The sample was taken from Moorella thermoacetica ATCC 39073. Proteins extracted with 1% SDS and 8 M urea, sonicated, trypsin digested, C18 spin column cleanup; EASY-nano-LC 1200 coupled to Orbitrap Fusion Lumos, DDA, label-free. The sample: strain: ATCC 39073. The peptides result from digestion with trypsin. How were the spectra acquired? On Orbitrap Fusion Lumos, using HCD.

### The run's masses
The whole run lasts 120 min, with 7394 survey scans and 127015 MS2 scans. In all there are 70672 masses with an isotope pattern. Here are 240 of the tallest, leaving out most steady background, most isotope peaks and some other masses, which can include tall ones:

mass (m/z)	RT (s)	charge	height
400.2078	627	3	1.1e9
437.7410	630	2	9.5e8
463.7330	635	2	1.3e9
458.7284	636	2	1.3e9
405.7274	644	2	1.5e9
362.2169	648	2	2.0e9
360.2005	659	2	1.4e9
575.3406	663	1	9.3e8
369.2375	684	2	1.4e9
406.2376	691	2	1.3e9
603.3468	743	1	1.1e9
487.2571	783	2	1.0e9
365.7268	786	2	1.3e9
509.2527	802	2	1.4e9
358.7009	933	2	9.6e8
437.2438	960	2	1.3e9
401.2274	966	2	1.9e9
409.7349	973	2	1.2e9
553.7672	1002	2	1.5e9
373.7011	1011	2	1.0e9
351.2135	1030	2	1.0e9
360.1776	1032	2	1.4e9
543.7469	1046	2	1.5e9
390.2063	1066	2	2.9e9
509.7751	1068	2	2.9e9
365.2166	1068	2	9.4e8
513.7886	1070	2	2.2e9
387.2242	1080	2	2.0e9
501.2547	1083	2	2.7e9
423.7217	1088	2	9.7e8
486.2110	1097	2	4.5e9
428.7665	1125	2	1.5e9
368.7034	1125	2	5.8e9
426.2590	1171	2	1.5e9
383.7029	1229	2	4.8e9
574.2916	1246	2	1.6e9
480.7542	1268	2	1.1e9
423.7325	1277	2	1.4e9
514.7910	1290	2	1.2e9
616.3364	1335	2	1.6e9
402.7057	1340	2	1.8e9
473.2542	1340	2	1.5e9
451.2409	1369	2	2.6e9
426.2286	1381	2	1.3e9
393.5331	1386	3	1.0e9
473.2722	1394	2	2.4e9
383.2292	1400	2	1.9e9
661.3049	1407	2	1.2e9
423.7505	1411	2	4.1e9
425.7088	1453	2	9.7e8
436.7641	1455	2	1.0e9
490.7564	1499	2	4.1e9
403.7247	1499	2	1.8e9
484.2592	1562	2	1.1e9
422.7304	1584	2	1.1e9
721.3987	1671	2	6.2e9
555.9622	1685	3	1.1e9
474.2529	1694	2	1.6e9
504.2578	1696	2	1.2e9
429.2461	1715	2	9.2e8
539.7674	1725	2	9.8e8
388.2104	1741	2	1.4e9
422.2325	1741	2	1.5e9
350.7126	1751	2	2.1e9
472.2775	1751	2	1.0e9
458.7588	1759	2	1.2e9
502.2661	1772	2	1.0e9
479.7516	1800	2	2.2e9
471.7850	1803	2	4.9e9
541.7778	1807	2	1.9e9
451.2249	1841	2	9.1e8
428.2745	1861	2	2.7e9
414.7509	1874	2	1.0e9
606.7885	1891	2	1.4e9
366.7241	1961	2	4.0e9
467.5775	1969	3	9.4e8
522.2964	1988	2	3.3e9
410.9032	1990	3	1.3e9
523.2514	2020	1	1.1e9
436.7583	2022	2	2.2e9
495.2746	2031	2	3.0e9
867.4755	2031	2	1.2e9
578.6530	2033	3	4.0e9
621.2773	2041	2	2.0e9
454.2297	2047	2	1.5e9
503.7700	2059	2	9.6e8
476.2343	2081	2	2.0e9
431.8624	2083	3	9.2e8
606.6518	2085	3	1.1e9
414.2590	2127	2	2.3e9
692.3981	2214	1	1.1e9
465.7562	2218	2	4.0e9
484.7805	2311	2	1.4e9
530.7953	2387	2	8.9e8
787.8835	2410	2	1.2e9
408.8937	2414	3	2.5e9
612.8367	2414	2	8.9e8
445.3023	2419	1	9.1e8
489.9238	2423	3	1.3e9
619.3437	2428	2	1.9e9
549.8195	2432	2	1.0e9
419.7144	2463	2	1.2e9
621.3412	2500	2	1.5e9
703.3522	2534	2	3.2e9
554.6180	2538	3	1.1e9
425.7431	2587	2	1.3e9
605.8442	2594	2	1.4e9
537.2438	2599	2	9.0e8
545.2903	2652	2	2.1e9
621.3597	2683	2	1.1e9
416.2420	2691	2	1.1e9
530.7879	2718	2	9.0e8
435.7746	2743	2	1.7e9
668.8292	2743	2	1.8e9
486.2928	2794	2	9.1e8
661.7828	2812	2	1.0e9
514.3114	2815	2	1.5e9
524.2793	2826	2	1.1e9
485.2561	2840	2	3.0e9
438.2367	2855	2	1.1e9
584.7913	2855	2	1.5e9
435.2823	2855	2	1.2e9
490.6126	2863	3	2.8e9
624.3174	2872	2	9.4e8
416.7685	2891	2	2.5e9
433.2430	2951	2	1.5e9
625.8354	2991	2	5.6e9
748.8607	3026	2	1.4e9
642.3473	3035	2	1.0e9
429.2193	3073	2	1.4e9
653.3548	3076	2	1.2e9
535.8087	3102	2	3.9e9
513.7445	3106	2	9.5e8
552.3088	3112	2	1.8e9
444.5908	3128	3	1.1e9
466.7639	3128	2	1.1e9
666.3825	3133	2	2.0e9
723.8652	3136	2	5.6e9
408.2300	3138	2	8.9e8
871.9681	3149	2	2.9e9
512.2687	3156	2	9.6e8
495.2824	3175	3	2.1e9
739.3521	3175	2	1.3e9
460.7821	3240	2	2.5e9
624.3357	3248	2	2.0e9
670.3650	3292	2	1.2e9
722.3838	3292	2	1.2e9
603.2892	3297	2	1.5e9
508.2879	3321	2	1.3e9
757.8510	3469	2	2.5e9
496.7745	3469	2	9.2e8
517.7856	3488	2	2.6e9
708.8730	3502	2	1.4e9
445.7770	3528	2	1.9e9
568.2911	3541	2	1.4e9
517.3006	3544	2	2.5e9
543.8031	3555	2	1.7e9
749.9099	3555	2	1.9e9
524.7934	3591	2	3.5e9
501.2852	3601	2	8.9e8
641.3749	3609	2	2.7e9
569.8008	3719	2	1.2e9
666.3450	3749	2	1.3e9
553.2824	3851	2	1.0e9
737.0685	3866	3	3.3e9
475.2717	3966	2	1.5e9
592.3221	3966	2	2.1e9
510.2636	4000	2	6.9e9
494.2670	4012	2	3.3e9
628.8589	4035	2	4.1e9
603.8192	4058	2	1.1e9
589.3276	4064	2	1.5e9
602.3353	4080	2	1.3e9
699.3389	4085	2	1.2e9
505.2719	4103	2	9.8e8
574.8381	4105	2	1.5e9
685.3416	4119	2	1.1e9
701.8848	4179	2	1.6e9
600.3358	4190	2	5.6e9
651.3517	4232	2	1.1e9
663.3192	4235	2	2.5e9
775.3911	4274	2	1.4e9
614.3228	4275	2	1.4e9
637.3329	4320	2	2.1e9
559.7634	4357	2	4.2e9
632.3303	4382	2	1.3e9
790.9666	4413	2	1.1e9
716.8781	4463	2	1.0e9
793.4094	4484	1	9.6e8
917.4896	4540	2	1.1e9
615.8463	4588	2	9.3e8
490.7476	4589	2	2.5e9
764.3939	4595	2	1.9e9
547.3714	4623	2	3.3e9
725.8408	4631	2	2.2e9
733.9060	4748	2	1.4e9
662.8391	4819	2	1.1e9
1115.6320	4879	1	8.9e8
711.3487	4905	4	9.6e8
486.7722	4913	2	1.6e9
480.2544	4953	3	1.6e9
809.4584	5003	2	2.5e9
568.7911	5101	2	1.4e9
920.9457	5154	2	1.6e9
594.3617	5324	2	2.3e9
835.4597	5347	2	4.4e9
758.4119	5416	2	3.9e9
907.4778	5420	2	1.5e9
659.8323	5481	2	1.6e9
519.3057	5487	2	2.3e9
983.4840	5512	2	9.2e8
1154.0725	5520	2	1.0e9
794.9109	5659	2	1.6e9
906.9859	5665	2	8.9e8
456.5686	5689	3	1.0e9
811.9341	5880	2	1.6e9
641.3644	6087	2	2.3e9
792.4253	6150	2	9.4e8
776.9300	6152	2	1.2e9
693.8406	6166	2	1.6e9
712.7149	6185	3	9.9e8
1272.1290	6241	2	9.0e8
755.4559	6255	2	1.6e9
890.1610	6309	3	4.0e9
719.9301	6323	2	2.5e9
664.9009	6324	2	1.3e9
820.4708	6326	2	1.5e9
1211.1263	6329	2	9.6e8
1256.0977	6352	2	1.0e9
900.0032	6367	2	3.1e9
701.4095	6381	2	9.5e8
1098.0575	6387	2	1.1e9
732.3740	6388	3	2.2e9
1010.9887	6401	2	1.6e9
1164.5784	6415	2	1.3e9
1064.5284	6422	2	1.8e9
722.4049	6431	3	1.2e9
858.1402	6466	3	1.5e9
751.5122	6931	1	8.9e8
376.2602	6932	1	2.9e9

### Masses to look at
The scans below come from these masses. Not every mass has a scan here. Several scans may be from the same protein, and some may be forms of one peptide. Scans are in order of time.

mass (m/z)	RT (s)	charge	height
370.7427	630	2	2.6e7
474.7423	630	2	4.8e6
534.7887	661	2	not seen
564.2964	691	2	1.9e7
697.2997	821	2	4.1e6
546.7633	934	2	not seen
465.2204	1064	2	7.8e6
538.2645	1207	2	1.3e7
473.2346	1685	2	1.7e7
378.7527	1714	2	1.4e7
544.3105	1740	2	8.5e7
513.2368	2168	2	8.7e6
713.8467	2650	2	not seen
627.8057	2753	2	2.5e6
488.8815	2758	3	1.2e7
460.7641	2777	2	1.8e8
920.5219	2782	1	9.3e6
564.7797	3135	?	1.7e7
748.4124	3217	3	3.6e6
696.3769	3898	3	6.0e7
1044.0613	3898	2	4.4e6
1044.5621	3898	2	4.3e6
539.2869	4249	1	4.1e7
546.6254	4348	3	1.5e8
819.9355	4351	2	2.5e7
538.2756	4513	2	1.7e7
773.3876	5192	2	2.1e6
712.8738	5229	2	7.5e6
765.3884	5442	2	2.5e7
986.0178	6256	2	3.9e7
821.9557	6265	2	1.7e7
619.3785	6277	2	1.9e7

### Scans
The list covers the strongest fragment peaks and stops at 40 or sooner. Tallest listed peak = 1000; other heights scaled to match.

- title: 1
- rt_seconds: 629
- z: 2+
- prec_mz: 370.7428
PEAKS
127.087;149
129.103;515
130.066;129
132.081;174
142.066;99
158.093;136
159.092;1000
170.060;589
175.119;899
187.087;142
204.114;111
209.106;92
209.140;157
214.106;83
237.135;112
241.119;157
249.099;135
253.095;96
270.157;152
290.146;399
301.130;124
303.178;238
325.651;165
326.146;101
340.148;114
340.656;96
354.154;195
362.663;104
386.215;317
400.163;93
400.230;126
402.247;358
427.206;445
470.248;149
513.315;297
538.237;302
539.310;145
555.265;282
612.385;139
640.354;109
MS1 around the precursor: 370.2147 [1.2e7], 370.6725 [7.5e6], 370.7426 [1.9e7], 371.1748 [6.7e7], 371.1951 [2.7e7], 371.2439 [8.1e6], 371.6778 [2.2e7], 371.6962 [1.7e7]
Hits:
1. KVLGPAR: 99%
Protein: Fructose-bisphosphate aldolase (Moth_2404, Q2RFV3)
Peak identities:
- 158.093: y(1)-NH3
- 175.119: y(1)
- 400.230: y(4)
- 513.315: y(5)
- 612.385: y(6)

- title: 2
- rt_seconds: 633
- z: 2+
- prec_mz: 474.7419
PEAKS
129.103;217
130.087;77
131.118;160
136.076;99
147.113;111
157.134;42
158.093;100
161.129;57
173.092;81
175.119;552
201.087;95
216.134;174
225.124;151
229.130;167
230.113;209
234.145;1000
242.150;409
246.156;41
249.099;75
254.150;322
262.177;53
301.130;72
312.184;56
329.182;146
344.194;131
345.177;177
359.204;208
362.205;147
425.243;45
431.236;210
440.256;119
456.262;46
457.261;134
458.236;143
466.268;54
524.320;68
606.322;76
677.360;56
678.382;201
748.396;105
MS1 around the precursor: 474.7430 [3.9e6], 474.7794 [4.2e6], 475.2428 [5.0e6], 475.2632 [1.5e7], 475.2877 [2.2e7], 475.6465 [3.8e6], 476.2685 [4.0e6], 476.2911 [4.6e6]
Hits:
1. AEAASSGTVR: 90%
Protein: Cyanuric acid amidohydrolase (Moth_2120, Q2RGM7)
Peak identities:
- 158.093: y(1)-NH3
- 173.092: a(2)
- 175.119: y(1)
- 201.087: b(2)
- 606.322: y(6)
- 677.360: y(7)
- 748.396: y(8)

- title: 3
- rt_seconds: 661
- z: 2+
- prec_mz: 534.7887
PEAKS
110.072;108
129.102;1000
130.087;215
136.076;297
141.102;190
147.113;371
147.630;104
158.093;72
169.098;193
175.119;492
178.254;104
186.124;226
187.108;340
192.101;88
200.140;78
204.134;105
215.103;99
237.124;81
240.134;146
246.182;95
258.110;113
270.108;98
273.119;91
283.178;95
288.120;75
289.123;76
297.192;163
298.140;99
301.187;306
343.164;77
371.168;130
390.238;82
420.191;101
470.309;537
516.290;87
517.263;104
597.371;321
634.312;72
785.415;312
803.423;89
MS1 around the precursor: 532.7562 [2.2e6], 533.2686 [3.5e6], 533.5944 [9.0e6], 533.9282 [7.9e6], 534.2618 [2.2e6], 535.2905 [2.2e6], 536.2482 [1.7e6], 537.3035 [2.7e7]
Hits:
1. DVQEPAKPGK: 99%
Protein: Cyanuric acid amidohydrolase (Moth_2120, Q2RGM7)
Peak identities:
- 129.102: y(1)-H2O
- 130.087: y(1)-NH3
- 147.113: y(1)
- 186.124: y(2)-H2O
- 187.108: a(2)
- 204.134: y(2)
- 215.103: b(2)
- 283.178: y(3)-H2O
- 297.192: int. PAK
- 298.140: int. EPA
- 301.187: y(3)
- 343.164: b(3)
- 597.371: y(6)

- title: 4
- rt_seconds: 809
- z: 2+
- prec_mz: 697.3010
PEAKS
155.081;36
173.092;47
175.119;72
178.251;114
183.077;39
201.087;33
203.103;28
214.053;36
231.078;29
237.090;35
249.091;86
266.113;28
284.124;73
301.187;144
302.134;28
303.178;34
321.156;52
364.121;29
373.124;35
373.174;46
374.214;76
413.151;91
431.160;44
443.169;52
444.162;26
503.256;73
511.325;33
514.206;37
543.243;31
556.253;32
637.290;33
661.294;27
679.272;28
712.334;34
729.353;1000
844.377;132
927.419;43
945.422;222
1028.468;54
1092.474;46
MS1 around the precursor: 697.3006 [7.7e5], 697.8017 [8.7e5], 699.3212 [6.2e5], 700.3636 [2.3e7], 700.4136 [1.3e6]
Hits:
1. EATM(ox)TDPEEAQR: 99%
Protein: Fructose-bisphosphate aldolase (Moth_2404, Q2RFV3)
Peak identities:
- 173.092: a(2)
- 175.119: y(1)
- 183.077: b(2)-H2O
- 201.087: b(2)
- 231.078: int. TM(ox)-H2O
- 249.091: int. TM(ox)
- 284.124: b(3)-H2O
- 302.134: b(3)
- 303.178: y(2)
- 374.214: y(3)
- 431.160: b(4)-H2O
- 503.256: y(4)
- 729.353: y(6)
- 844.377: y(7)
- 927.419: y(8)-H2O
- 945.422: y(8)
- 1028.468: y(9)-CH4SO

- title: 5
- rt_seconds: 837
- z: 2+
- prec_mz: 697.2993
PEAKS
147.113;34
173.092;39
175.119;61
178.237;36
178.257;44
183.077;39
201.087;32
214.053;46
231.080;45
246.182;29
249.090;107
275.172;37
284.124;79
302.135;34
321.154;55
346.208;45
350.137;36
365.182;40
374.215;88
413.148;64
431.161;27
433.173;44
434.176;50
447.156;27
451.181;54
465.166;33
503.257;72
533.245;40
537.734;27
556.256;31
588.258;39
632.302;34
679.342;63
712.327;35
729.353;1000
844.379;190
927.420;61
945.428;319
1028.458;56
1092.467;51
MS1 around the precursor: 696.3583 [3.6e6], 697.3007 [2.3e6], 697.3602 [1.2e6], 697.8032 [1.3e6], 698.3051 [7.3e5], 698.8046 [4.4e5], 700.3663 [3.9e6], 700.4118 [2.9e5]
Same precursor as scan 4 and at about the same time. Shared peaks include scan 4's b(2), b(3), y(1), y(3), y(4), y(6), y(7) and y(8).
Hits:
1. EATM(ox)TDPEEAQR: 99%
Protein: Fructose-bisphosphate aldolase (Moth_2404, Q2RFV3)
Peak identities:
- 173.092: a(2)
- 175.119: y(1)
- 183.077: b(2)-H2O
- 201.087: b(2)
- 231.080: int. TM(ox)-H2O
- 249.090: int. TM(ox)
- 284.124: b(3)-H2O
- 302.135: b(3)
- 350.137: int. TM(ox)T
- 365.182: y(6)^2+
- 374.215: y(3)
- 431.161: b(4)-H2O
- 465.166: int. TM(ox)TD
- 503.257: y(4)
- 537.734: y(9)-H2O^2+
- 588.258: y(10)-H2O^2+
- 632.302: y(5)
- 712.327: y(6)-NH3
- 729.353: y(6)
- 844.379: y(7)
- 927.420: y(8)-H2O
- 945.428: y(8)
- 1092.467: y(9)

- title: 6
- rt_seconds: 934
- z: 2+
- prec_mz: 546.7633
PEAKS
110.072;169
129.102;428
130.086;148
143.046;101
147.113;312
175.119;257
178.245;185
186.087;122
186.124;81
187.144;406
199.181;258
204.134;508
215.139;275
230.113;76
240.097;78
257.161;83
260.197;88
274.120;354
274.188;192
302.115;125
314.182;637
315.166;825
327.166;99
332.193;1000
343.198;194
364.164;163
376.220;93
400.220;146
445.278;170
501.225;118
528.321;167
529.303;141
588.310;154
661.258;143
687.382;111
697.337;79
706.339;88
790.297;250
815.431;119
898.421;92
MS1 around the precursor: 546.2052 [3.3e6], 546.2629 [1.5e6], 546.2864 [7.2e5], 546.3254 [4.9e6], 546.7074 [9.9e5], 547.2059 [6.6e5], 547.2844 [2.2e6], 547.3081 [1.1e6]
Hits:
1. M(ox)EQVNEVAR selected as M+1: 80%
Protein: Cyanuric acid amidohydrolase (Moth_2120, Q2RGM7), if the peptide is right
Peak identities:
- 175.119: y(1)
- 588.310: y(5)
- 687.382: y(6)
- 815.431: y(7)

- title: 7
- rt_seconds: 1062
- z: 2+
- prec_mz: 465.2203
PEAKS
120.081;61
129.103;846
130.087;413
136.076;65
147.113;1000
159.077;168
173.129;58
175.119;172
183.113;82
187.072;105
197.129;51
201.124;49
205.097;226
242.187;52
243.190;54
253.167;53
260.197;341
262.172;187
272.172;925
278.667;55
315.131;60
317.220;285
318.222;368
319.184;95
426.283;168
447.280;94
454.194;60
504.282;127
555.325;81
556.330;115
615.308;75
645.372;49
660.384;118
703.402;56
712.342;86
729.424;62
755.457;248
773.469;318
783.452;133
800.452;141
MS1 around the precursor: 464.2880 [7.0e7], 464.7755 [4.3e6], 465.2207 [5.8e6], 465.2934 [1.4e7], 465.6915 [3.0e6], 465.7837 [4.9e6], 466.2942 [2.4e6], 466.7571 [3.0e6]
Hits:
1. DAQIDDPR: 95%
Protein: Cyanuric acid amidohydrolase (Moth_2120, Q2RGM7)
Peak identities:
- 159.077: a(2)
- 175.119: y(1)
- 187.072: b(2)
- 272.172: y(2)
- 315.131: b(3)
- 615.308: y(5)

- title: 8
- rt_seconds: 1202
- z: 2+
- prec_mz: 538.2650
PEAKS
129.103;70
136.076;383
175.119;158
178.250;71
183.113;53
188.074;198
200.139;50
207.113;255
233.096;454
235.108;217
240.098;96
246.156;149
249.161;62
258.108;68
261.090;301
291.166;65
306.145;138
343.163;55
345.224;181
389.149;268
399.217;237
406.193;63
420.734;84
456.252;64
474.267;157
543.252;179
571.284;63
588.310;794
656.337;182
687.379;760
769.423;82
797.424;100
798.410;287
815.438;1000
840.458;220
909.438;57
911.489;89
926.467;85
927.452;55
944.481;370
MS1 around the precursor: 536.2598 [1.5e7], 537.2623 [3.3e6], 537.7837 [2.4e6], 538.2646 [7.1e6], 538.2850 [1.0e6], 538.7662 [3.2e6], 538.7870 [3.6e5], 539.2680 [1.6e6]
Hits:
1. MEQVNEVAR: 99%
Protein: Cyanuric acid amidohydrolase (Moth_2120, Q2RGM7)
Peak identities:
- 175.119: y(1)
- 233.096: a(2)
- 240.098: int. EQ-H2O
- 246.156: y(2)
- 258.108: int. EQ
- 261.090: b(2)
- 343.163: int. VNE
- 345.224: y(3)
- 389.149: b(3)
- 399.217: y(7)-H2O^2+
- 456.252: y(4)-H2O
- 474.267: y(4)
- 571.284: y(5)-NH3
- 588.310: y(5)
- 687.379: y(6)
- 797.424: y(7)-H2O
- 798.410: y(7)-NH3
- 815.438: y(7)
- 926.467: y(8)-H2O
- 927.452: y(8)-NH3
- 944.481: y(8)
Another precursor seems to contribute: YAALLHDSGK, 2+, precursor 537.78. Ions: b(2) 235.108, y(3) 291.166, b(3) 306.145, y(4) 406.193, y(5) 543.252, y(6) 656.337, y(7) 769.423, y(8) 840.458, y(9) 911.489

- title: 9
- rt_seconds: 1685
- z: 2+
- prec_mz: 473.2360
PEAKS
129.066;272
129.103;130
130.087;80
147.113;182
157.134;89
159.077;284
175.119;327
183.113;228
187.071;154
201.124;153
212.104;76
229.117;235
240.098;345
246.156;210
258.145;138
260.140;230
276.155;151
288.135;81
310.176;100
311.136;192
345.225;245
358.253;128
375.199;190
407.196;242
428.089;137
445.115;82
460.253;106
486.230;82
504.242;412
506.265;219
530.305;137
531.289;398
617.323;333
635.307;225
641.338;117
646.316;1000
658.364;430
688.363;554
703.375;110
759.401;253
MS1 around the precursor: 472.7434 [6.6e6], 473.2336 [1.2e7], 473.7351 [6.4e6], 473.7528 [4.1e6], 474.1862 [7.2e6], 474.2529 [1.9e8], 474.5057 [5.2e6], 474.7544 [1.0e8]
Hits:
1. DAIDADAVR: 99%
Protein: Cyanuric acid amidohydrolase (Moth_2120, Q2RGM7)
Peak identities:
- 159.077: a(2)
- 175.119: y(1)
- 187.071: b(2)
- 345.225: y(3)
- 460.253: y(4)
- 531.289: y(5)
- 646.316: y(6)
- 759.401: y(7)

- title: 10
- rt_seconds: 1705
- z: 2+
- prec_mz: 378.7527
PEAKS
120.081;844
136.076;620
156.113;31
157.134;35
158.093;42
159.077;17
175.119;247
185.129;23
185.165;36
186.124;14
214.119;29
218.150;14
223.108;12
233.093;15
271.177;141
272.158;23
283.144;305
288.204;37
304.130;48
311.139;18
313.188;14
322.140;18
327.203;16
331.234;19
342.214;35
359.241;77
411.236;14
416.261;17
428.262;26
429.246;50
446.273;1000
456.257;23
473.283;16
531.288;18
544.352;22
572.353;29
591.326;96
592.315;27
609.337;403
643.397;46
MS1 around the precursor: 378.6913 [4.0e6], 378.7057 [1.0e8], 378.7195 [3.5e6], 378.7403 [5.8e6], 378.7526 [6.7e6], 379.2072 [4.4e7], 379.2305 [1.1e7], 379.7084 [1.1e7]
Hits:
1. IVNVLAK: 90%
Protein: Cyanuric acid amidohydrolase (Moth_2120, Q2RGM7)
Peak identities:
- 185.165: a(2)
- 218.150: y(2)
- 327.203: b(3)
- 331.234: y(3)
- 544.352: y(5)

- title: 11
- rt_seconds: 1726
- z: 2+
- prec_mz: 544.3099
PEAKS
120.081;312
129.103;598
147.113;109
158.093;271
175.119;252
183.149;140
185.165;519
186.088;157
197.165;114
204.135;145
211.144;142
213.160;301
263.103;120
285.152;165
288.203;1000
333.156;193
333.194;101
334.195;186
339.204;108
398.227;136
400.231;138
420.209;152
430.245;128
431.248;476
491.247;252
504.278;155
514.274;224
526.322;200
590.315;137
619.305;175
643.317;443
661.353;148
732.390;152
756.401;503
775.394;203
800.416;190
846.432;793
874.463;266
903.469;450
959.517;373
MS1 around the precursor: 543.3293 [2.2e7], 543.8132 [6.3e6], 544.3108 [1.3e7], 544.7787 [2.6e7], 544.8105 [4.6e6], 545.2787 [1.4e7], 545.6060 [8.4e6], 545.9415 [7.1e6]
Hits:
1. KINIDTDIR: 99%
Protein: Fructose-bisphosphate aldolase (Moth_2404, Q2RFV3)
Peak identities:
- 158.093: y(1)-NH3
- 175.119: y(1)
- 288.203: y(2)
- 334.195: b(6)-H2O^2+
- 339.204: b(3)-NH3
- 504.278: y(4)
- 619.305: y(5)
- 732.390: y(6)
- 800.416: b(7)
- 846.432: y(7)
- 959.517: y(8)
Another precursor seems to contribute: LVVNAVATDGK, 2+, precursor 543.81. Ions: y(1) 147.113, y(2) 204.135, b(2) 213.160, y(4) 420.209, y(5) 491.247, y(6) 590.315, y(7) 661.353, y(8) 775.394, y(9) 874.463

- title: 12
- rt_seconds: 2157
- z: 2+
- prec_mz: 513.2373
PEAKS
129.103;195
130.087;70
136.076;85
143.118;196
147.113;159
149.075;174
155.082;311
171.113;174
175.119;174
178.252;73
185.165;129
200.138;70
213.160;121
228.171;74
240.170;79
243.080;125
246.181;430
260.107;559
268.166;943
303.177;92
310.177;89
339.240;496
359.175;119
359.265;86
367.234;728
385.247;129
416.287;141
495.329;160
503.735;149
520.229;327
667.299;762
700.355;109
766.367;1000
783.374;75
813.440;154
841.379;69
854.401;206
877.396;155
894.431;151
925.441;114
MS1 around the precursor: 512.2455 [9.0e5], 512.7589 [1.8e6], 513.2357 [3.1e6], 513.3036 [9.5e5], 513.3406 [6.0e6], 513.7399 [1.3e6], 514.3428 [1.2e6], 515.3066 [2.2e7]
Hits:
1. MQVFGC(cam)AGR: 99%
Protein: Fructose-bisphosphate aldolase (Moth_2404, Q2RFV3)
Peak identities:
- 175.119: y(1)
- 243.080: b(2)-NH3
- 260.107: b(2)
- 303.177: y(3)
- 359.175: b(3)
- 520.229: y(5)
- 667.299: y(6)
- 766.367: y(7)
- 877.396: y(8)-NH3
- 894.431: y(8)

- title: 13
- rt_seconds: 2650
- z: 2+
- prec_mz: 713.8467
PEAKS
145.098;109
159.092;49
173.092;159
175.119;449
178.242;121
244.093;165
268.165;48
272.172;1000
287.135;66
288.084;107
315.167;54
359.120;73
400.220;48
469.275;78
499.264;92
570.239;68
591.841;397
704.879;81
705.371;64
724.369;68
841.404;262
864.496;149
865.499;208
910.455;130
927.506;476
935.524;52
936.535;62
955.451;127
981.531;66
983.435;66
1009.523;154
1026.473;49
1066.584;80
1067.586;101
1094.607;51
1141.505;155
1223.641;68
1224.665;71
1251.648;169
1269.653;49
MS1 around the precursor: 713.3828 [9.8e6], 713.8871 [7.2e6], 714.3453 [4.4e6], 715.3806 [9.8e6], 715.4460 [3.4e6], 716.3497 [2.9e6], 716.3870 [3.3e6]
Hits:
1. TALDANPDEIDPR: 99%
Protein: Fructose-bisphosphate aldolase (Moth_2404, Q2RFV3)
Peak identities:
- 145.098: a(2)
- 173.092: b(2)
- 175.119: y(1)
- 268.165: b(3)-H2O
- 272.172: y(2)
- 570.239: int. PDEID
- 841.404: y(7)
- 955.451: y(8)
- 1141.505: y(10)

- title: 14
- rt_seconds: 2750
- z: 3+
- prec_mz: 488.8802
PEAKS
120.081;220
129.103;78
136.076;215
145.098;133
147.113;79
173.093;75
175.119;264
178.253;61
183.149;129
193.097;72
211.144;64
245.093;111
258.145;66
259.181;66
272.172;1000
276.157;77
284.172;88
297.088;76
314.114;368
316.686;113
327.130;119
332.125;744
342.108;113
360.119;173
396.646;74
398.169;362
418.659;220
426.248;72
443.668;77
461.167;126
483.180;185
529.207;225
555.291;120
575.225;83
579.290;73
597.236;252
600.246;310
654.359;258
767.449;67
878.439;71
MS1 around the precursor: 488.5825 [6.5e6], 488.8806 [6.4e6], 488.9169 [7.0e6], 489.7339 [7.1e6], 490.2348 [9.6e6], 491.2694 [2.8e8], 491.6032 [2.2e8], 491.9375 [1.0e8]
Hits:
1. TALDANPDEIDPR with a calcium ion in place of two protons (+37.947 Da); the site is not settled: 30%
Protein: Fructose-bisphosphate aldolase (Moth_2404, Q2RFV3), if the peptide is right
Peak identities:
- 145.098: a(2)
- 173.093: b(2)
- 175.119: y(1)
- 272.172: y(2)
- 398.169: int. DANP

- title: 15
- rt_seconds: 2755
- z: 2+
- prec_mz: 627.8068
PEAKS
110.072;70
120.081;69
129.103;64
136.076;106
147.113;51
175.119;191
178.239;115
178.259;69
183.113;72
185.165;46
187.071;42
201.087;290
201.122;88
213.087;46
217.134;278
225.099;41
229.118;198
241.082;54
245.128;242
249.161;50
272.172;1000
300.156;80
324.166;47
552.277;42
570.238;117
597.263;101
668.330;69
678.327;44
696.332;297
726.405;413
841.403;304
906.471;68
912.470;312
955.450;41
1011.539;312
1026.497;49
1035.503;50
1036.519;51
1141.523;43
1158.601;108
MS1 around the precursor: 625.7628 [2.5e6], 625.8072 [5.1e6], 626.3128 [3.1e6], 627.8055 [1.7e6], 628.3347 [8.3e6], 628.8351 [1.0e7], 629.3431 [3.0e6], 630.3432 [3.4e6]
Relative to scan 13, the neutral mass is about 172.08 Da lighter. The peaks in common include that scan's y(1), y(2), y(7), y(8) and y(10).
Hits:
1. LDANPDEIDPR: 90%
Protein: Fructose-bisphosphate aldolase (Moth_2404, Q2RFV3)
Peak identities:
- 175.119: y(1)
- 201.122: a(2)
- 229.118: b(2)
- 272.172: y(2)
- 300.156: b(3)
- 570.238: int. PDEID
- 841.403: y(7)
- 955.450: y(8)
- 1141.523: y(10)

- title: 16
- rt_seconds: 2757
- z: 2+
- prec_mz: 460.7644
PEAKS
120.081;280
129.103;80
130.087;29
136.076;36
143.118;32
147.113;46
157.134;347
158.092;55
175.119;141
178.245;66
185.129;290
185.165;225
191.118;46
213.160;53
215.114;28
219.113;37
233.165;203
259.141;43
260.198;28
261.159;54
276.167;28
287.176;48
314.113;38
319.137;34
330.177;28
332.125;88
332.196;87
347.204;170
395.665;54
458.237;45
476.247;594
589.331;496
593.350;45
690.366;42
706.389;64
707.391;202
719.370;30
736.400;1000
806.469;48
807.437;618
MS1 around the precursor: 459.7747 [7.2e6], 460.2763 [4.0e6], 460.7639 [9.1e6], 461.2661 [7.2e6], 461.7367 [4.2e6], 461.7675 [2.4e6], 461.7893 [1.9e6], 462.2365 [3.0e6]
Hits:
1. IAFIEATR: 99%
Protein: Fructose-bisphosphate aldolase (Moth_2404, Q2RFV3)
Peak identities:
- 120.081: imm F
- 157.134: a(2)
- 158.092: y(1)-NH3
- 175.119: y(1)
- 185.129: b(2)
- 191.118: int. AF-CO
- 219.113: int. AF
- 233.165: int. FI-CO
- 259.141: y(2)-NH3
- 261.159: int. FI
- 276.167: y(2)
- 330.177: y(3)-NH3
- 332.196: b(3)
- 347.204: y(3)
- 458.237: y(4)-H2O
- 476.247: y(4)
- 589.331: y(5)
- 719.370: y(6)-NH3
- 736.400: y(6)
- 807.437: y(7)

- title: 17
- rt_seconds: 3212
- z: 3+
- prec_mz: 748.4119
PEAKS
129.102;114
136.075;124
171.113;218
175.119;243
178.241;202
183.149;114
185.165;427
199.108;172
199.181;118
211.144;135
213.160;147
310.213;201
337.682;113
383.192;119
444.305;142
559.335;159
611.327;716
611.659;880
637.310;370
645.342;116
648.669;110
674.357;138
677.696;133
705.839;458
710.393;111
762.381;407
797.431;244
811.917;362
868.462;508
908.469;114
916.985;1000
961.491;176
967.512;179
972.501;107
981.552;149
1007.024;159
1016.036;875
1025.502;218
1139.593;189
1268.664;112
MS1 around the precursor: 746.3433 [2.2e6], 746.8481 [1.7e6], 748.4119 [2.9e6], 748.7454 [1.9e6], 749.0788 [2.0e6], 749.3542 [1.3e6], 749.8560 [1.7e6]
Hits:
1. LVPTPIVLHGSSGVPDDDIRR: 99%
Protein: Fructose-bisphosphate aldolase (Moth_2404, Q2RFV3)
Peak identities:
- 171.113: int. PT-CO
- 175.119: y(1)
- 183.149: int. PI-CO
- 185.165: a(2)
- 199.108: int. PT
- 211.144: int. PI
- 213.160: b(2)
- 310.213: b(3)
- 337.682: y(5)^2+
- 444.305: y(3)
- 559.335: y(4)
- 637.310: y(12)^2+
- 645.342: y(18)^3+
- 674.357: y(5)
- 677.696: y(19)^3+
- 705.839: y(13)^2+
- 762.381: y(14)^2+
- 811.917: y(15)^2+
- 868.462: y(16)^2+
- 908.469: y(17)-NH3^2+
- 916.985: y(17)^2+
- 967.512: y(18)^2+
- 1007.024: y(19)-H2O^2+
- 1016.036: y(19)^2+
- 1025.502: y(9)-NH3

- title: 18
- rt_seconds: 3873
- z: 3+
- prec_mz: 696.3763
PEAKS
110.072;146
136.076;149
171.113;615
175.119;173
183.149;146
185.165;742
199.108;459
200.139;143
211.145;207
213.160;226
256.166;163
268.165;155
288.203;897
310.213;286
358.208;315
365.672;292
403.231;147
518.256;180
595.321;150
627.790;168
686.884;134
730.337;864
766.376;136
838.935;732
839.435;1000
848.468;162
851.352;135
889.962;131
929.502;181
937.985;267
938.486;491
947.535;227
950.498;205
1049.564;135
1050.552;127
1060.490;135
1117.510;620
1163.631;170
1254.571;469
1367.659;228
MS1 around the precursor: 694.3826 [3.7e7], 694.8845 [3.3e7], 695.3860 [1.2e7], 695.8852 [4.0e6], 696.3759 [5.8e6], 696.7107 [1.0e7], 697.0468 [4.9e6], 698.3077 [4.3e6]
Relative to scan 17, the neutral mass is about 156.11 Da lighter. The peaks in common include scan 17's b(2), b(3) and y(1). Shifted by that mass, divided by the ion's charge: that scan's y(3) to 288.203 (y(2) here), y(4) to 403.231 (y(3) here), y(5) to 518.256 (y(4) here), y(13)^2+ to 627.790 (y(12)^2+ here), y(17)^2+ to 838.935 (y(16)^2+ here).
Hits:
1. LVPTPIVLHGSSGVPDDDIR: 99%
Protein: Fructose-bisphosphate aldolase (Moth_2404, Q2RFV3)
Peak identities:
- 110.072: imm H
- 171.113: int. PT-CO
- 175.119: y(1)
- 183.149: int. PI-CO
- 185.165: a(2)
- 199.108: int. PT
- 211.145: int. PI
- 213.160: b(2)
- 288.203: y(2)
- 310.213: b(3)
- 365.672: y(6)^2+
- 403.231: y(3)
- 518.256: y(4)
- 627.790: y(12)^2+
- 730.337: y(6)
- 838.935: y(16)^2+
- 839.435: y(16)^2+ isotope
- 937.985: y(18)^2+
- 938.486: y(18)^2+ isotope
- 1060.490: y(10)
- 1117.510: y(11)
- 1254.571: y(12)
- 1367.659: y(13)

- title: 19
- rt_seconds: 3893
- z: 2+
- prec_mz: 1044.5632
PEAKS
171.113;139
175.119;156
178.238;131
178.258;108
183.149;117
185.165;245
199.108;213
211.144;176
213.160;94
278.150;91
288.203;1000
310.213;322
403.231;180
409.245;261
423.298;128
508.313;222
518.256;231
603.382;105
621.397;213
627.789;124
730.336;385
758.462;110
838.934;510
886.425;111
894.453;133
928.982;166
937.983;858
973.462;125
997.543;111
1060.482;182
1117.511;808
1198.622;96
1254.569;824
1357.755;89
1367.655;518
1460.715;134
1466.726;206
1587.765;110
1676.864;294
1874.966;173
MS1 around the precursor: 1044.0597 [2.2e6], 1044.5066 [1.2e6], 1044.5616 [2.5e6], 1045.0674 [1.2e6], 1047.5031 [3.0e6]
Hits:
1. LVPTPIVLHGSSGVPDDDIR selected as M+1: 99%
Protein: Fructose-bisphosphate aldolase (Moth_2404, Q2RFV3)
Peak identities:
- 171.113: int. PT-CO
- 175.119: y(1)
- 183.149: int. PI-CO
- 185.165: a(2)
- 199.108: int. PT
- 211.144: int. PI
- 213.160: b(2)
- 288.203: y(2)
- 310.213: b(3)
- 403.231: y(3)
- 409.245: int. PTPI
- 423.298: int. PIVL
- 508.313: b(5)
- 518.256: y(4)
- 603.382: b(6)-H2O
- 621.397: b(6)
- 627.789: y(12)^2+
- 730.336: y(6)
- 838.934: y(16)^2+
- 886.425: y(8)
- 928.982: y(18)-H2O^2+
- 937.983: y(18)^2+
- 973.462: y(9)
- 1060.482: y(10)
- 1117.511: y(11)
- 1254.569: y(12)
- 1367.655: y(13)
- 1466.726: y(14)
- 1676.864: y(16)
- 1874.966: y(18)

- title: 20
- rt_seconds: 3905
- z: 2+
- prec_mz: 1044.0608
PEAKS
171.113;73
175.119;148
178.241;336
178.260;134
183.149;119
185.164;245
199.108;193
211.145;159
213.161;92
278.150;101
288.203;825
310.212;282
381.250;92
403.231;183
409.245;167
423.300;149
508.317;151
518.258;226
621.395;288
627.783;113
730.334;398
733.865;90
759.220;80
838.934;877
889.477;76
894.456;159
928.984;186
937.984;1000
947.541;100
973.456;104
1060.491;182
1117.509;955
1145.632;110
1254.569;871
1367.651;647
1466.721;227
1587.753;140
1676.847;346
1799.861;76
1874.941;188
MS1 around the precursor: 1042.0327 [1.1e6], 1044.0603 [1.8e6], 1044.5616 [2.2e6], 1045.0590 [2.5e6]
Same neutral mass as scan 18, in a different charge state. Shared peaks include that scan's y(6), y(10), y(11), y(12), y(12)^2+, y(13), y(16)^2+ and y(18)^2+.
Hits:
1. LVPTPIVLHGSSGVPDDDIR: 99%
Protein: Fructose-bisphosphate aldolase (Moth_2404, Q2RFV3)
Peak identities:
- 171.113: int. PT-CO
- 175.119: y(1)
- 183.149: int. PI-CO
- 185.164: a(2)
- 199.108: int. PT
- 211.145: int. PI
- 213.161: b(2)
- 288.203: y(2)
- 310.212: b(3)
- 403.231: y(3)
- 409.245: int. PTPI
- 508.317: b(5)
- 518.258: y(4)
- 621.395: b(6)
- 627.783: y(12)^2+
- 730.334: y(6)
- 733.865: y(14)^2+
- 838.934: y(16)^2+
- 928.984: y(18)-H2O^2+
- 937.984: y(18)^2+
- 973.456: y(9)
- 1060.491: y(10)
- 1117.509: y(11)
- 1254.569: y(12)
- 1367.651: y(13)
- 1466.721: y(14)
- 1676.847: y(16)
- 1874.941: y(18)

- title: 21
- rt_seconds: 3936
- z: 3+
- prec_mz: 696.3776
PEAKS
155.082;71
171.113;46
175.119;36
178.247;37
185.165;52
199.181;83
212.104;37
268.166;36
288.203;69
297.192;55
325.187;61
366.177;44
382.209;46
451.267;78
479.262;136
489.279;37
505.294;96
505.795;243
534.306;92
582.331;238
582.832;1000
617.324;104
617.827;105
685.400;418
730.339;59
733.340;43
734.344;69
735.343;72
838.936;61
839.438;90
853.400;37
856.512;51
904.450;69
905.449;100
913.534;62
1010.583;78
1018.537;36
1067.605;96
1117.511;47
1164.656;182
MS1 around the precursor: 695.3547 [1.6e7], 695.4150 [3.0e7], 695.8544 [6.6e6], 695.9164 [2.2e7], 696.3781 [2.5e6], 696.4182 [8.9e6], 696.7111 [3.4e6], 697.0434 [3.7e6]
The same precursor as scan 18. Shared peaks include scan 18's y(1), y(2), y(6), y(11) and y(16)^2+.
Hits:
1. LVPTPIVLHGSSGVPDDDIR: 90%
Protein: Fructose-bisphosphate aldolase (Moth_2404, Q2RFV3)
Peak identities:
- 175.119: y(1)
- 185.165: a(2)
- 288.203: y(2)
- 730.339: y(6)
- 838.936: y(16)^2+
- 839.438: y(16)^2+ isotope
- 1117.511: y(11)

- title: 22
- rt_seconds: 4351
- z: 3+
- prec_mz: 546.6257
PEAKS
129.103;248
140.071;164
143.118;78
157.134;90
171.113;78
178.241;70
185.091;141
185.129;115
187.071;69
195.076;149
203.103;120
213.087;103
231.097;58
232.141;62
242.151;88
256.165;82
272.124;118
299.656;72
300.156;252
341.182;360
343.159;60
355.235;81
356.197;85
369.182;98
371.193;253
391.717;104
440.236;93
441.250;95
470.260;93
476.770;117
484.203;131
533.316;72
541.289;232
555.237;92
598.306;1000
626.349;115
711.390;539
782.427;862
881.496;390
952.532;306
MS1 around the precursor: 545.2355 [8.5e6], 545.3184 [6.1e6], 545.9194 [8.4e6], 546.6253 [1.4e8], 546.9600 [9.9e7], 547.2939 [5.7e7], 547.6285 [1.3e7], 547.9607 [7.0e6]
Hits:
1. ETGVDALAVAIGTAHGR: 99%
Protein: Fructose-bisphosphate aldolase (Moth_2404, Q2RFV3)
Peak identities:
- 143.118: int. AV-CO
- 157.134: int. AL-CO
- 171.113: int. AV
- 185.129: int. AL
- 187.071: int. DA
- 203.103: a(2)
- 213.087: b(2)-H2O
- 231.097: b(2)
- 232.141: y(2)
- 242.151: int. AVA
- 256.165: int. ALA
- 272.124: int. GVD
- 299.656: y(6)^2+
- 300.156: int. DAL
- 343.159: int. GVDA
- 355.235: int. ALAV
- 356.197: y(7)^2+
- 371.193: int. DALA
- 391.717: y(8)^2+
- 440.236: y(4)
- 441.250: y(9)^2+
- 476.770: y(10)^2+
- 484.203: b(5)-H2O
- 533.316: y(11)^2+
- 541.289: y(5)
- 555.237: b(6)-H2O
- 598.306: y(6)
- 626.349: y(13)^2+
- 711.390: y(7)
- 782.427: y(8)
- 881.496: y(9)
- 952.532: y(10)

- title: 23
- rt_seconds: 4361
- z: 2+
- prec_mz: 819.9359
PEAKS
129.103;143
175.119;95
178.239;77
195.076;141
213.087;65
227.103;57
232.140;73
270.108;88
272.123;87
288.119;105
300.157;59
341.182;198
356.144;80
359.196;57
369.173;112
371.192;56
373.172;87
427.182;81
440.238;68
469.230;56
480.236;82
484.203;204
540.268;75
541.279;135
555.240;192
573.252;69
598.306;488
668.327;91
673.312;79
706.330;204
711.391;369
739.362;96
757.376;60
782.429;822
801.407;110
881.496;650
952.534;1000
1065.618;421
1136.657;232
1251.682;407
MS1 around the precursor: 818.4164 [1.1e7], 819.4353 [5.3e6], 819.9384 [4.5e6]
Hits:
1. ETGVDALAVAIGTAHGR selected as M+1: 99%
Protein: Fructose-bisphosphate aldolase (Moth_2404, Q2RFV3)
Peak identities:
- 175.119: y(1)
- 213.087: b(2)-H2O
- 232.140: y(2)
- 270.108: b(3)-H2O
- 272.123: int. GVD
- 288.119: b(3)
- 300.157: int. DAL
- 371.192: int. DALA
- 373.172: int. TGVD
- 440.238: y(4)
- 484.203: b(5)-H2O
- 555.240: b(6)-H2O
- 573.252: b(6)
- 598.306: y(6)
- 668.327: b(7)-H2O
- 711.391: y(7)
- 739.362: b(8)-H2O
- 757.376: b(8)
- 782.429: y(8)
- 881.496: y(9)
- 952.534: y(10)
- 1065.618: y(11)
- 1136.657: y(12)
- 1251.682: y(13)

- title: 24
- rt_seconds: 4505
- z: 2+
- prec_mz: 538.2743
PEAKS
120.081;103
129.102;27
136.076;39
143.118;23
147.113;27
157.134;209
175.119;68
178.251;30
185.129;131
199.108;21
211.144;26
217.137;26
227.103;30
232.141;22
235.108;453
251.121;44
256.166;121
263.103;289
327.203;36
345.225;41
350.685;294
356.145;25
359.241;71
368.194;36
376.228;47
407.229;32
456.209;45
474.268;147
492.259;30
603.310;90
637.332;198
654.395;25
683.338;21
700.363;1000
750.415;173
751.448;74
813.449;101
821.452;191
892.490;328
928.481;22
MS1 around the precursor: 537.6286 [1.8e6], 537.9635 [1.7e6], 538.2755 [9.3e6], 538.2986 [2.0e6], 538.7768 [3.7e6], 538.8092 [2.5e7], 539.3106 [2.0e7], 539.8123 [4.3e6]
Hits:
1. DFLPEELGR: 99%
Protein: Cyanuric acid amidohydrolase (Moth_2120, Q2RGM7)
Peak identities:
- 120.081: imm F
- 175.119: y(1)
- 199.108: int. PE-CO
- 211.144: int. LP
- 227.103: int. PE
- 232.141: y(2)
- 235.108: a(2)
- 263.103: b(2)
- 345.225: y(3)
- 350.685: y(6)^2+
- 356.145: int. PEE
- 407.229: y(7)^2+
- 474.268: y(4)
- 603.310: y(5)
- 683.338: y(6)-NH3
- 700.363: y(6)
- 813.449: y(7)
Another precursor seems to contribute: ALAALYDLAR, 2+, precursor 538.81. Ions: b(2) 185.129, b(3) 256.166, b(4) 327.203, y(3) 359.241, y(5) 637.332, y(6) 750.415, y(7) 821.452, y(8) 892.490

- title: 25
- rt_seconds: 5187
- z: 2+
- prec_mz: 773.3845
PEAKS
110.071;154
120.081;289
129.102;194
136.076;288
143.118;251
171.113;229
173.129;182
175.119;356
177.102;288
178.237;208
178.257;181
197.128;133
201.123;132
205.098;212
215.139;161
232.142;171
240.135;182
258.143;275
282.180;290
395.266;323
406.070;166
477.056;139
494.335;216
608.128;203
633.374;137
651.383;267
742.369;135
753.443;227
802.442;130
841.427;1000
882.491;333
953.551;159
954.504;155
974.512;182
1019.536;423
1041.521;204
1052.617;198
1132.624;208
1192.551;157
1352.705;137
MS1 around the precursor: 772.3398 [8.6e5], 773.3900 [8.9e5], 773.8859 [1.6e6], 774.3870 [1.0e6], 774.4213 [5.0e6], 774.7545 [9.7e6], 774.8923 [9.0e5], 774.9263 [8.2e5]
Hits:
1. GFATQSLAM(ox)YLAEK: 90%
Protein: Cyanuric acid amidohydrolase (Moth_2120, Q2RGM7)
Peak identities:
- 120.081: imm F
- 129.102: y(1)-H2O
- 136.076: imm Y
- 177.102: a(2)
- 205.098: b(2)
- 258.143: y(2)-H2O
- 841.427: y(7)
- 954.504: y(8)
- 1041.521: y(9)

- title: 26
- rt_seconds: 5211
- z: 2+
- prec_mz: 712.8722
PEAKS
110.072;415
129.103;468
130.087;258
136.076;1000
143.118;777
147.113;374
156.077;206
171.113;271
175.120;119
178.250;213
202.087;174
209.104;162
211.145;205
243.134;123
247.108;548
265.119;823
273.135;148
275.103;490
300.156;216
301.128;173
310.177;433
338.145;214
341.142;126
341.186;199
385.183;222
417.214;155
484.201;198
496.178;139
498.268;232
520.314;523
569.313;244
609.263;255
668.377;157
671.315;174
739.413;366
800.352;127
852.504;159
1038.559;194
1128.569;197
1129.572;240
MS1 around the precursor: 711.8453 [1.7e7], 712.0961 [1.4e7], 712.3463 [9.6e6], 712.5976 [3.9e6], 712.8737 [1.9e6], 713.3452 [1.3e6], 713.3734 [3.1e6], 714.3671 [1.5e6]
Compared with scan 22, the neutral mass is about 213.13 Da lighter. Moved by the same mass: that scan's y(6) to 385.183 (y(4) here), y(7) to 498.268 (y(5) here), y(8) to 569.313 (y(6) here), y(9) to 668.377 (y(7) here), y(10) to 739.413 (y(8) here).
Hits:
1. ETGVDALAVAIGTAH: 99%
Protein: Fructose-bisphosphate aldolase (Moth_2404, Q2RFV3)
Peak identities:
- 110.072: imm H
- 156.077: y(1)
- 209.104: y(2)-H2O
- 300.156: int. DAL
- 385.183: y(4)
- 484.201: b(5)-H2O
- 498.268: y(5)
- 569.313: y(6)
- 668.377: y(7)
- 739.413: y(8)
- 852.504: y(9)
- 1038.559: y(11)

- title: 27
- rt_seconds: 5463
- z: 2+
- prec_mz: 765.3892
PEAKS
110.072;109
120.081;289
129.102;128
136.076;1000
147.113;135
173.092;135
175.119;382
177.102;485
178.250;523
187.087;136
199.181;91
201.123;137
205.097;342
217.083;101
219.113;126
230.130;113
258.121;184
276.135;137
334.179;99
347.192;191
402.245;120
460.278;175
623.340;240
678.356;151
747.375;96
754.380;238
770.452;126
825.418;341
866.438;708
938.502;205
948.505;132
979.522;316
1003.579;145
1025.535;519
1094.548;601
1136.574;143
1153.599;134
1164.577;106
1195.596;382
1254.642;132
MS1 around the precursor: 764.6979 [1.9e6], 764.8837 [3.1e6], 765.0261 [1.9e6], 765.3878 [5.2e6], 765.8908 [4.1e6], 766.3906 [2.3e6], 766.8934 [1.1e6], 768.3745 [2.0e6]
Relative to scan 25, the neutral mass is about 15.99 Da lighter. Shared peaks include that scan's b(2). Moved by the same mass: that scan's y(7) to 825.418, y(8) to 938.502, y(9) to 1025.535.
Hits:
1. GFATQSLAMYLAEK: 99%
Protein: Cyanuric acid amidohydrolase (Moth_2120, Q2RGM7)
Peak identities:
- 120.081: imm F
- 129.102: y(1)-H2O
- 136.076: imm Y
- 147.113: y(1)
- 173.092: int. AT
- 177.102: a(2)
- 187.087: b(2)-H2O
- 201.123: int. SL
- 205.097: b(2)
- 219.113: int. FA
- 258.121: b(3)-H2O
- 276.135: b(3)
- 347.192: y(3)
- 460.278: y(4)
- 623.340: y(5)
- 754.380: y(6)
- 825.418: y(7)
- 938.502: y(8)
- 1025.535: y(9)
- 1136.574: y(10)-NH3
- 1153.599: y(10)
Another precursor seems to contribute: LGYTDLTSFEQVR, 2+, precursor 764.89. Ions: y(1) 175.119, b(3) 334.179, y(3) 402.245, y(5) 678.356, y(7) 866.438, y(8) 979.522, y(9) 1094.548, y(10) 1195.596

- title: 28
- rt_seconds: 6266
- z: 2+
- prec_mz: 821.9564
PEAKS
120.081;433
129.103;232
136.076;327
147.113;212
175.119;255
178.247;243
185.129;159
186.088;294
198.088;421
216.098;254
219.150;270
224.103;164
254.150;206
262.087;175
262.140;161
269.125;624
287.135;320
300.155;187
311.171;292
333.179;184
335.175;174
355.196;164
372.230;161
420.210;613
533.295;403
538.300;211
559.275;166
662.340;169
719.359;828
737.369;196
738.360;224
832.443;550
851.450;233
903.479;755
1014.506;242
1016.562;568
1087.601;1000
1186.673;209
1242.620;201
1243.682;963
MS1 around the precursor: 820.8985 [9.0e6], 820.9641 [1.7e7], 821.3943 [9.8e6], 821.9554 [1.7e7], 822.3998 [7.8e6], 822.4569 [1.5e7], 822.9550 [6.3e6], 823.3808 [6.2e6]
Hits:
1. GASALGVALALGEISADK: 99%
Protein: Cyanuric acid amidohydrolase (Moth_2120, Q2RGM7)
Peak identities:
- 129.103: y(1)-H2O
- 147.113: y(1)
- 185.129: int. AL
- 198.088: b(3)-H2O
- 216.098: b(3)
- 262.140: y(2)
- 269.125: b(4)-H2O
- 287.135: b(4)
- 300.155: int. LGE
- 333.179: y(3)
- 420.210: y(4)
- 533.295: y(5)
- 538.300: b(7)-H2O
- 662.340: y(6)
- 719.359: y(7)
- 832.443: y(8)
- 903.479: y(9)
- 1016.562: y(10)
- 1087.601: y(11)
- 1186.673: y(12)
- 1243.682: y(13)

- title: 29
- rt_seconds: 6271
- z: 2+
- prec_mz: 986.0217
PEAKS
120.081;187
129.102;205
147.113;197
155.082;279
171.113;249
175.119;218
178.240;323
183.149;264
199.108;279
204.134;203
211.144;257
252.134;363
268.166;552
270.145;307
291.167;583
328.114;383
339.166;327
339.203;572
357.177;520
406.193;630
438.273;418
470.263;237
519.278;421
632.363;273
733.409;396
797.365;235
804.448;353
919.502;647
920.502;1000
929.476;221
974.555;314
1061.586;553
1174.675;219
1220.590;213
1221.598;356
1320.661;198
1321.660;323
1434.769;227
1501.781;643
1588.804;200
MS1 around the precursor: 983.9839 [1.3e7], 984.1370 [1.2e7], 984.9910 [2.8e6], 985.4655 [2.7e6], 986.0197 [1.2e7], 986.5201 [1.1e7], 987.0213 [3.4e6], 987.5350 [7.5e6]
Hits:
1. IPTASPDDISGLATLIDSGK: 99%
Protein: Cyanuric acid amidohydrolase (Moth_2120, Q2RGM7)
Peak identities:
- 129.102: y(1)-H2O
- 147.113: y(1)
- 171.113: int. GL
- 183.149: a(2)
- 199.108: int. PT
- 204.134: y(2)
- 211.144: b(2)
- 252.134: int. PTA-H2O
- 270.145: int. PTA
- 291.167: y(3)
- 328.114: int. PDD
- 357.177: int. PTAS
- 406.193: y(4)
- 470.263: b(5)
- 519.278: y(5)
- 632.363: y(6)
- 733.409: y(7)
- 797.365: b(8)
- 804.448: y(8)
- 929.476: y(19)^2+
- 974.555: y(10)
- 1061.586: y(11)
- 1174.675: y(12)
- 1321.660: b(14)-H2O
- 1501.781: y(15)
- 1588.804: y(16)

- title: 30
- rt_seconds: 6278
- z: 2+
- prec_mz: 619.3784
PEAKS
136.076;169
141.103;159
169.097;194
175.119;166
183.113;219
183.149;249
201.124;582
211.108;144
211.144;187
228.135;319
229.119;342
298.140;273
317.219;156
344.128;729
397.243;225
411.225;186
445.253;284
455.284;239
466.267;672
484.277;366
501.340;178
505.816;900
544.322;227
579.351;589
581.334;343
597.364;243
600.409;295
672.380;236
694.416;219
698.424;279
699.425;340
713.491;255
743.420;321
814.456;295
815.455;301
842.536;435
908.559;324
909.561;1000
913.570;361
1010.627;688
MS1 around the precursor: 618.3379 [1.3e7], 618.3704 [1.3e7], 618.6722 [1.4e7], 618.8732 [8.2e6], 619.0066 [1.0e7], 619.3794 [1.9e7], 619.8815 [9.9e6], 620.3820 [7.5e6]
Hits:
1. INPAEIVAILGK: 99%
Protein: Cyanuric acid amidohydrolase (Moth_2120, Q2RGM7)
Peak identities:
- 211.108: b(2)-NH3
- 228.135: b(2)
- 298.140: int. PAE
- 317.219: y(3)
- 411.225: int. PAEI
- 501.340: y(5)
- 505.816: y(10)^2+
- 581.334: int. PAEIVA
- 600.409: y(6)
- 713.491: y(7)
- 842.536: y(8)
- 913.570: y(9)
- 1010.627: y(10)

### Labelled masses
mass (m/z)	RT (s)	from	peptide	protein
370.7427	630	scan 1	KVLGPAR	Fructose-bisphosphate aldolase (Q2RFV3)
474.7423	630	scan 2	AEAASSGTVR	Moth_2120
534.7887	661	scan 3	DVQEPAKPGK	Moth_2120
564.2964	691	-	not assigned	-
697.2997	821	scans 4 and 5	EATM(ox)TDPEEAQR	Fructose-bisphosphate aldolase (Q2RFV3)
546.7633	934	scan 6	M(ox)EQVNEVAR selected as M+1 (uncertain)	Moth_2120, if the peptide is right
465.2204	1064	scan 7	DAQIDDPR	Moth_2120
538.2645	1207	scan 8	MEQVNEVAR	Moth_2120
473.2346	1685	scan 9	DAIDADAVR	Moth_2120
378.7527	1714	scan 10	IVNVLAK	Moth_2120
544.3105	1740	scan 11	KINIDTDIR	Fructose-bisphosphate aldolase (Q2RFV3)
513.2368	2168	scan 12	MQVFGC(cam)AGR	Fructose-bisphosphate aldolase (Q2RFV3)
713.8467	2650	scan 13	TALDANPDEIDPR	Fructose-bisphosphate aldolase (Q2RFV3)
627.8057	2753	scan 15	LDANPDEIDPR	Fructose-bisphosphate aldolase (Q2RFV3)
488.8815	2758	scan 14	TALDANPDEIDPR with a calcium ion in place of two protons (+37.947 Da); the site is not settled (only a guess)	Fructose-bisphosphate aldolase (Q2RFV3), if the peptide is right
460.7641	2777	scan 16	IAFIEATR	Fructose-bisphosphate aldolase (Q2RFV3)
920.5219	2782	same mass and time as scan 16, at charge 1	IAFIEATR	Fructose-bisphosphate aldolase (Q2RFV3)
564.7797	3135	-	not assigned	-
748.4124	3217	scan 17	LVPTPIVLHGSSGVPDDDIRR	Fructose-bisphosphate aldolase (Q2RFV3)
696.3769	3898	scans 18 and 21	LVPTPIVLHGSSGVPDDDIR	Fructose-bisphosphate aldolase (Q2RFV3)
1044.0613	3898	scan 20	LVPTPIVLHGSSGVPDDDIR	Fructose-bisphosphate aldolase (Q2RFV3)
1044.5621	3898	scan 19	LVPTPIVLHGSSGVPDDDIR selected as M+1	Fructose-bisphosphate aldolase (Q2RFV3)
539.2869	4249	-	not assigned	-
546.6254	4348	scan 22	ETGVDALAVAIGTAHGR	Fructose-bisphosphate aldolase (Q2RFV3)
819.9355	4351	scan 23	ETGVDALAVAIGTAHGR selected as M+1	Fructose-bisphosphate aldolase (Q2RFV3)
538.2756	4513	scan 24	DFLPEELGR	Moth_2120
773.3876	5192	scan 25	GFATQSLAM(ox)YLAEK	Moth_2120
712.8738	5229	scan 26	ETGVDALAVAIGTAH	Fructose-bisphosphate aldolase (Q2RFV3)
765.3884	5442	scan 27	GFATQSLAMYLAEK	Moth_2120
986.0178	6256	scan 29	IPTASPDDISGLATLIDSGK	Moth_2120
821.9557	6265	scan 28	GASALGVALALGEISADK	Moth_2120
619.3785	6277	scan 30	INPAEIVAILGK	Moth_2120

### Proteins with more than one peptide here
- Scans 1, 4, 5, 11, 12, 13, 15, 16, 17, 18, 19, 20, 21, 22, 23 and 26: 11 peptides of Fructose-bisphosphate aldolase (Moth_2404, Q2RFV3). These scans cover residues 151-162, 166-182, 200-220, 228-264 and 275-283 of its 286 residues. Scan 14 may belong here too.
- Scans 2, 3, 7, 8, 9, 10, 24, 25, 27, 28, 29 and 30: 11 peptides of Cyanuric acid amidohydrolase (Moth_2120, Q2RGM7). These scans cover residues 9-40, 53-66, 101-110, 121-138, 146-153, 194-211, 263-271 and 293-309 of its 367 residues. Scan 6 may belong here too.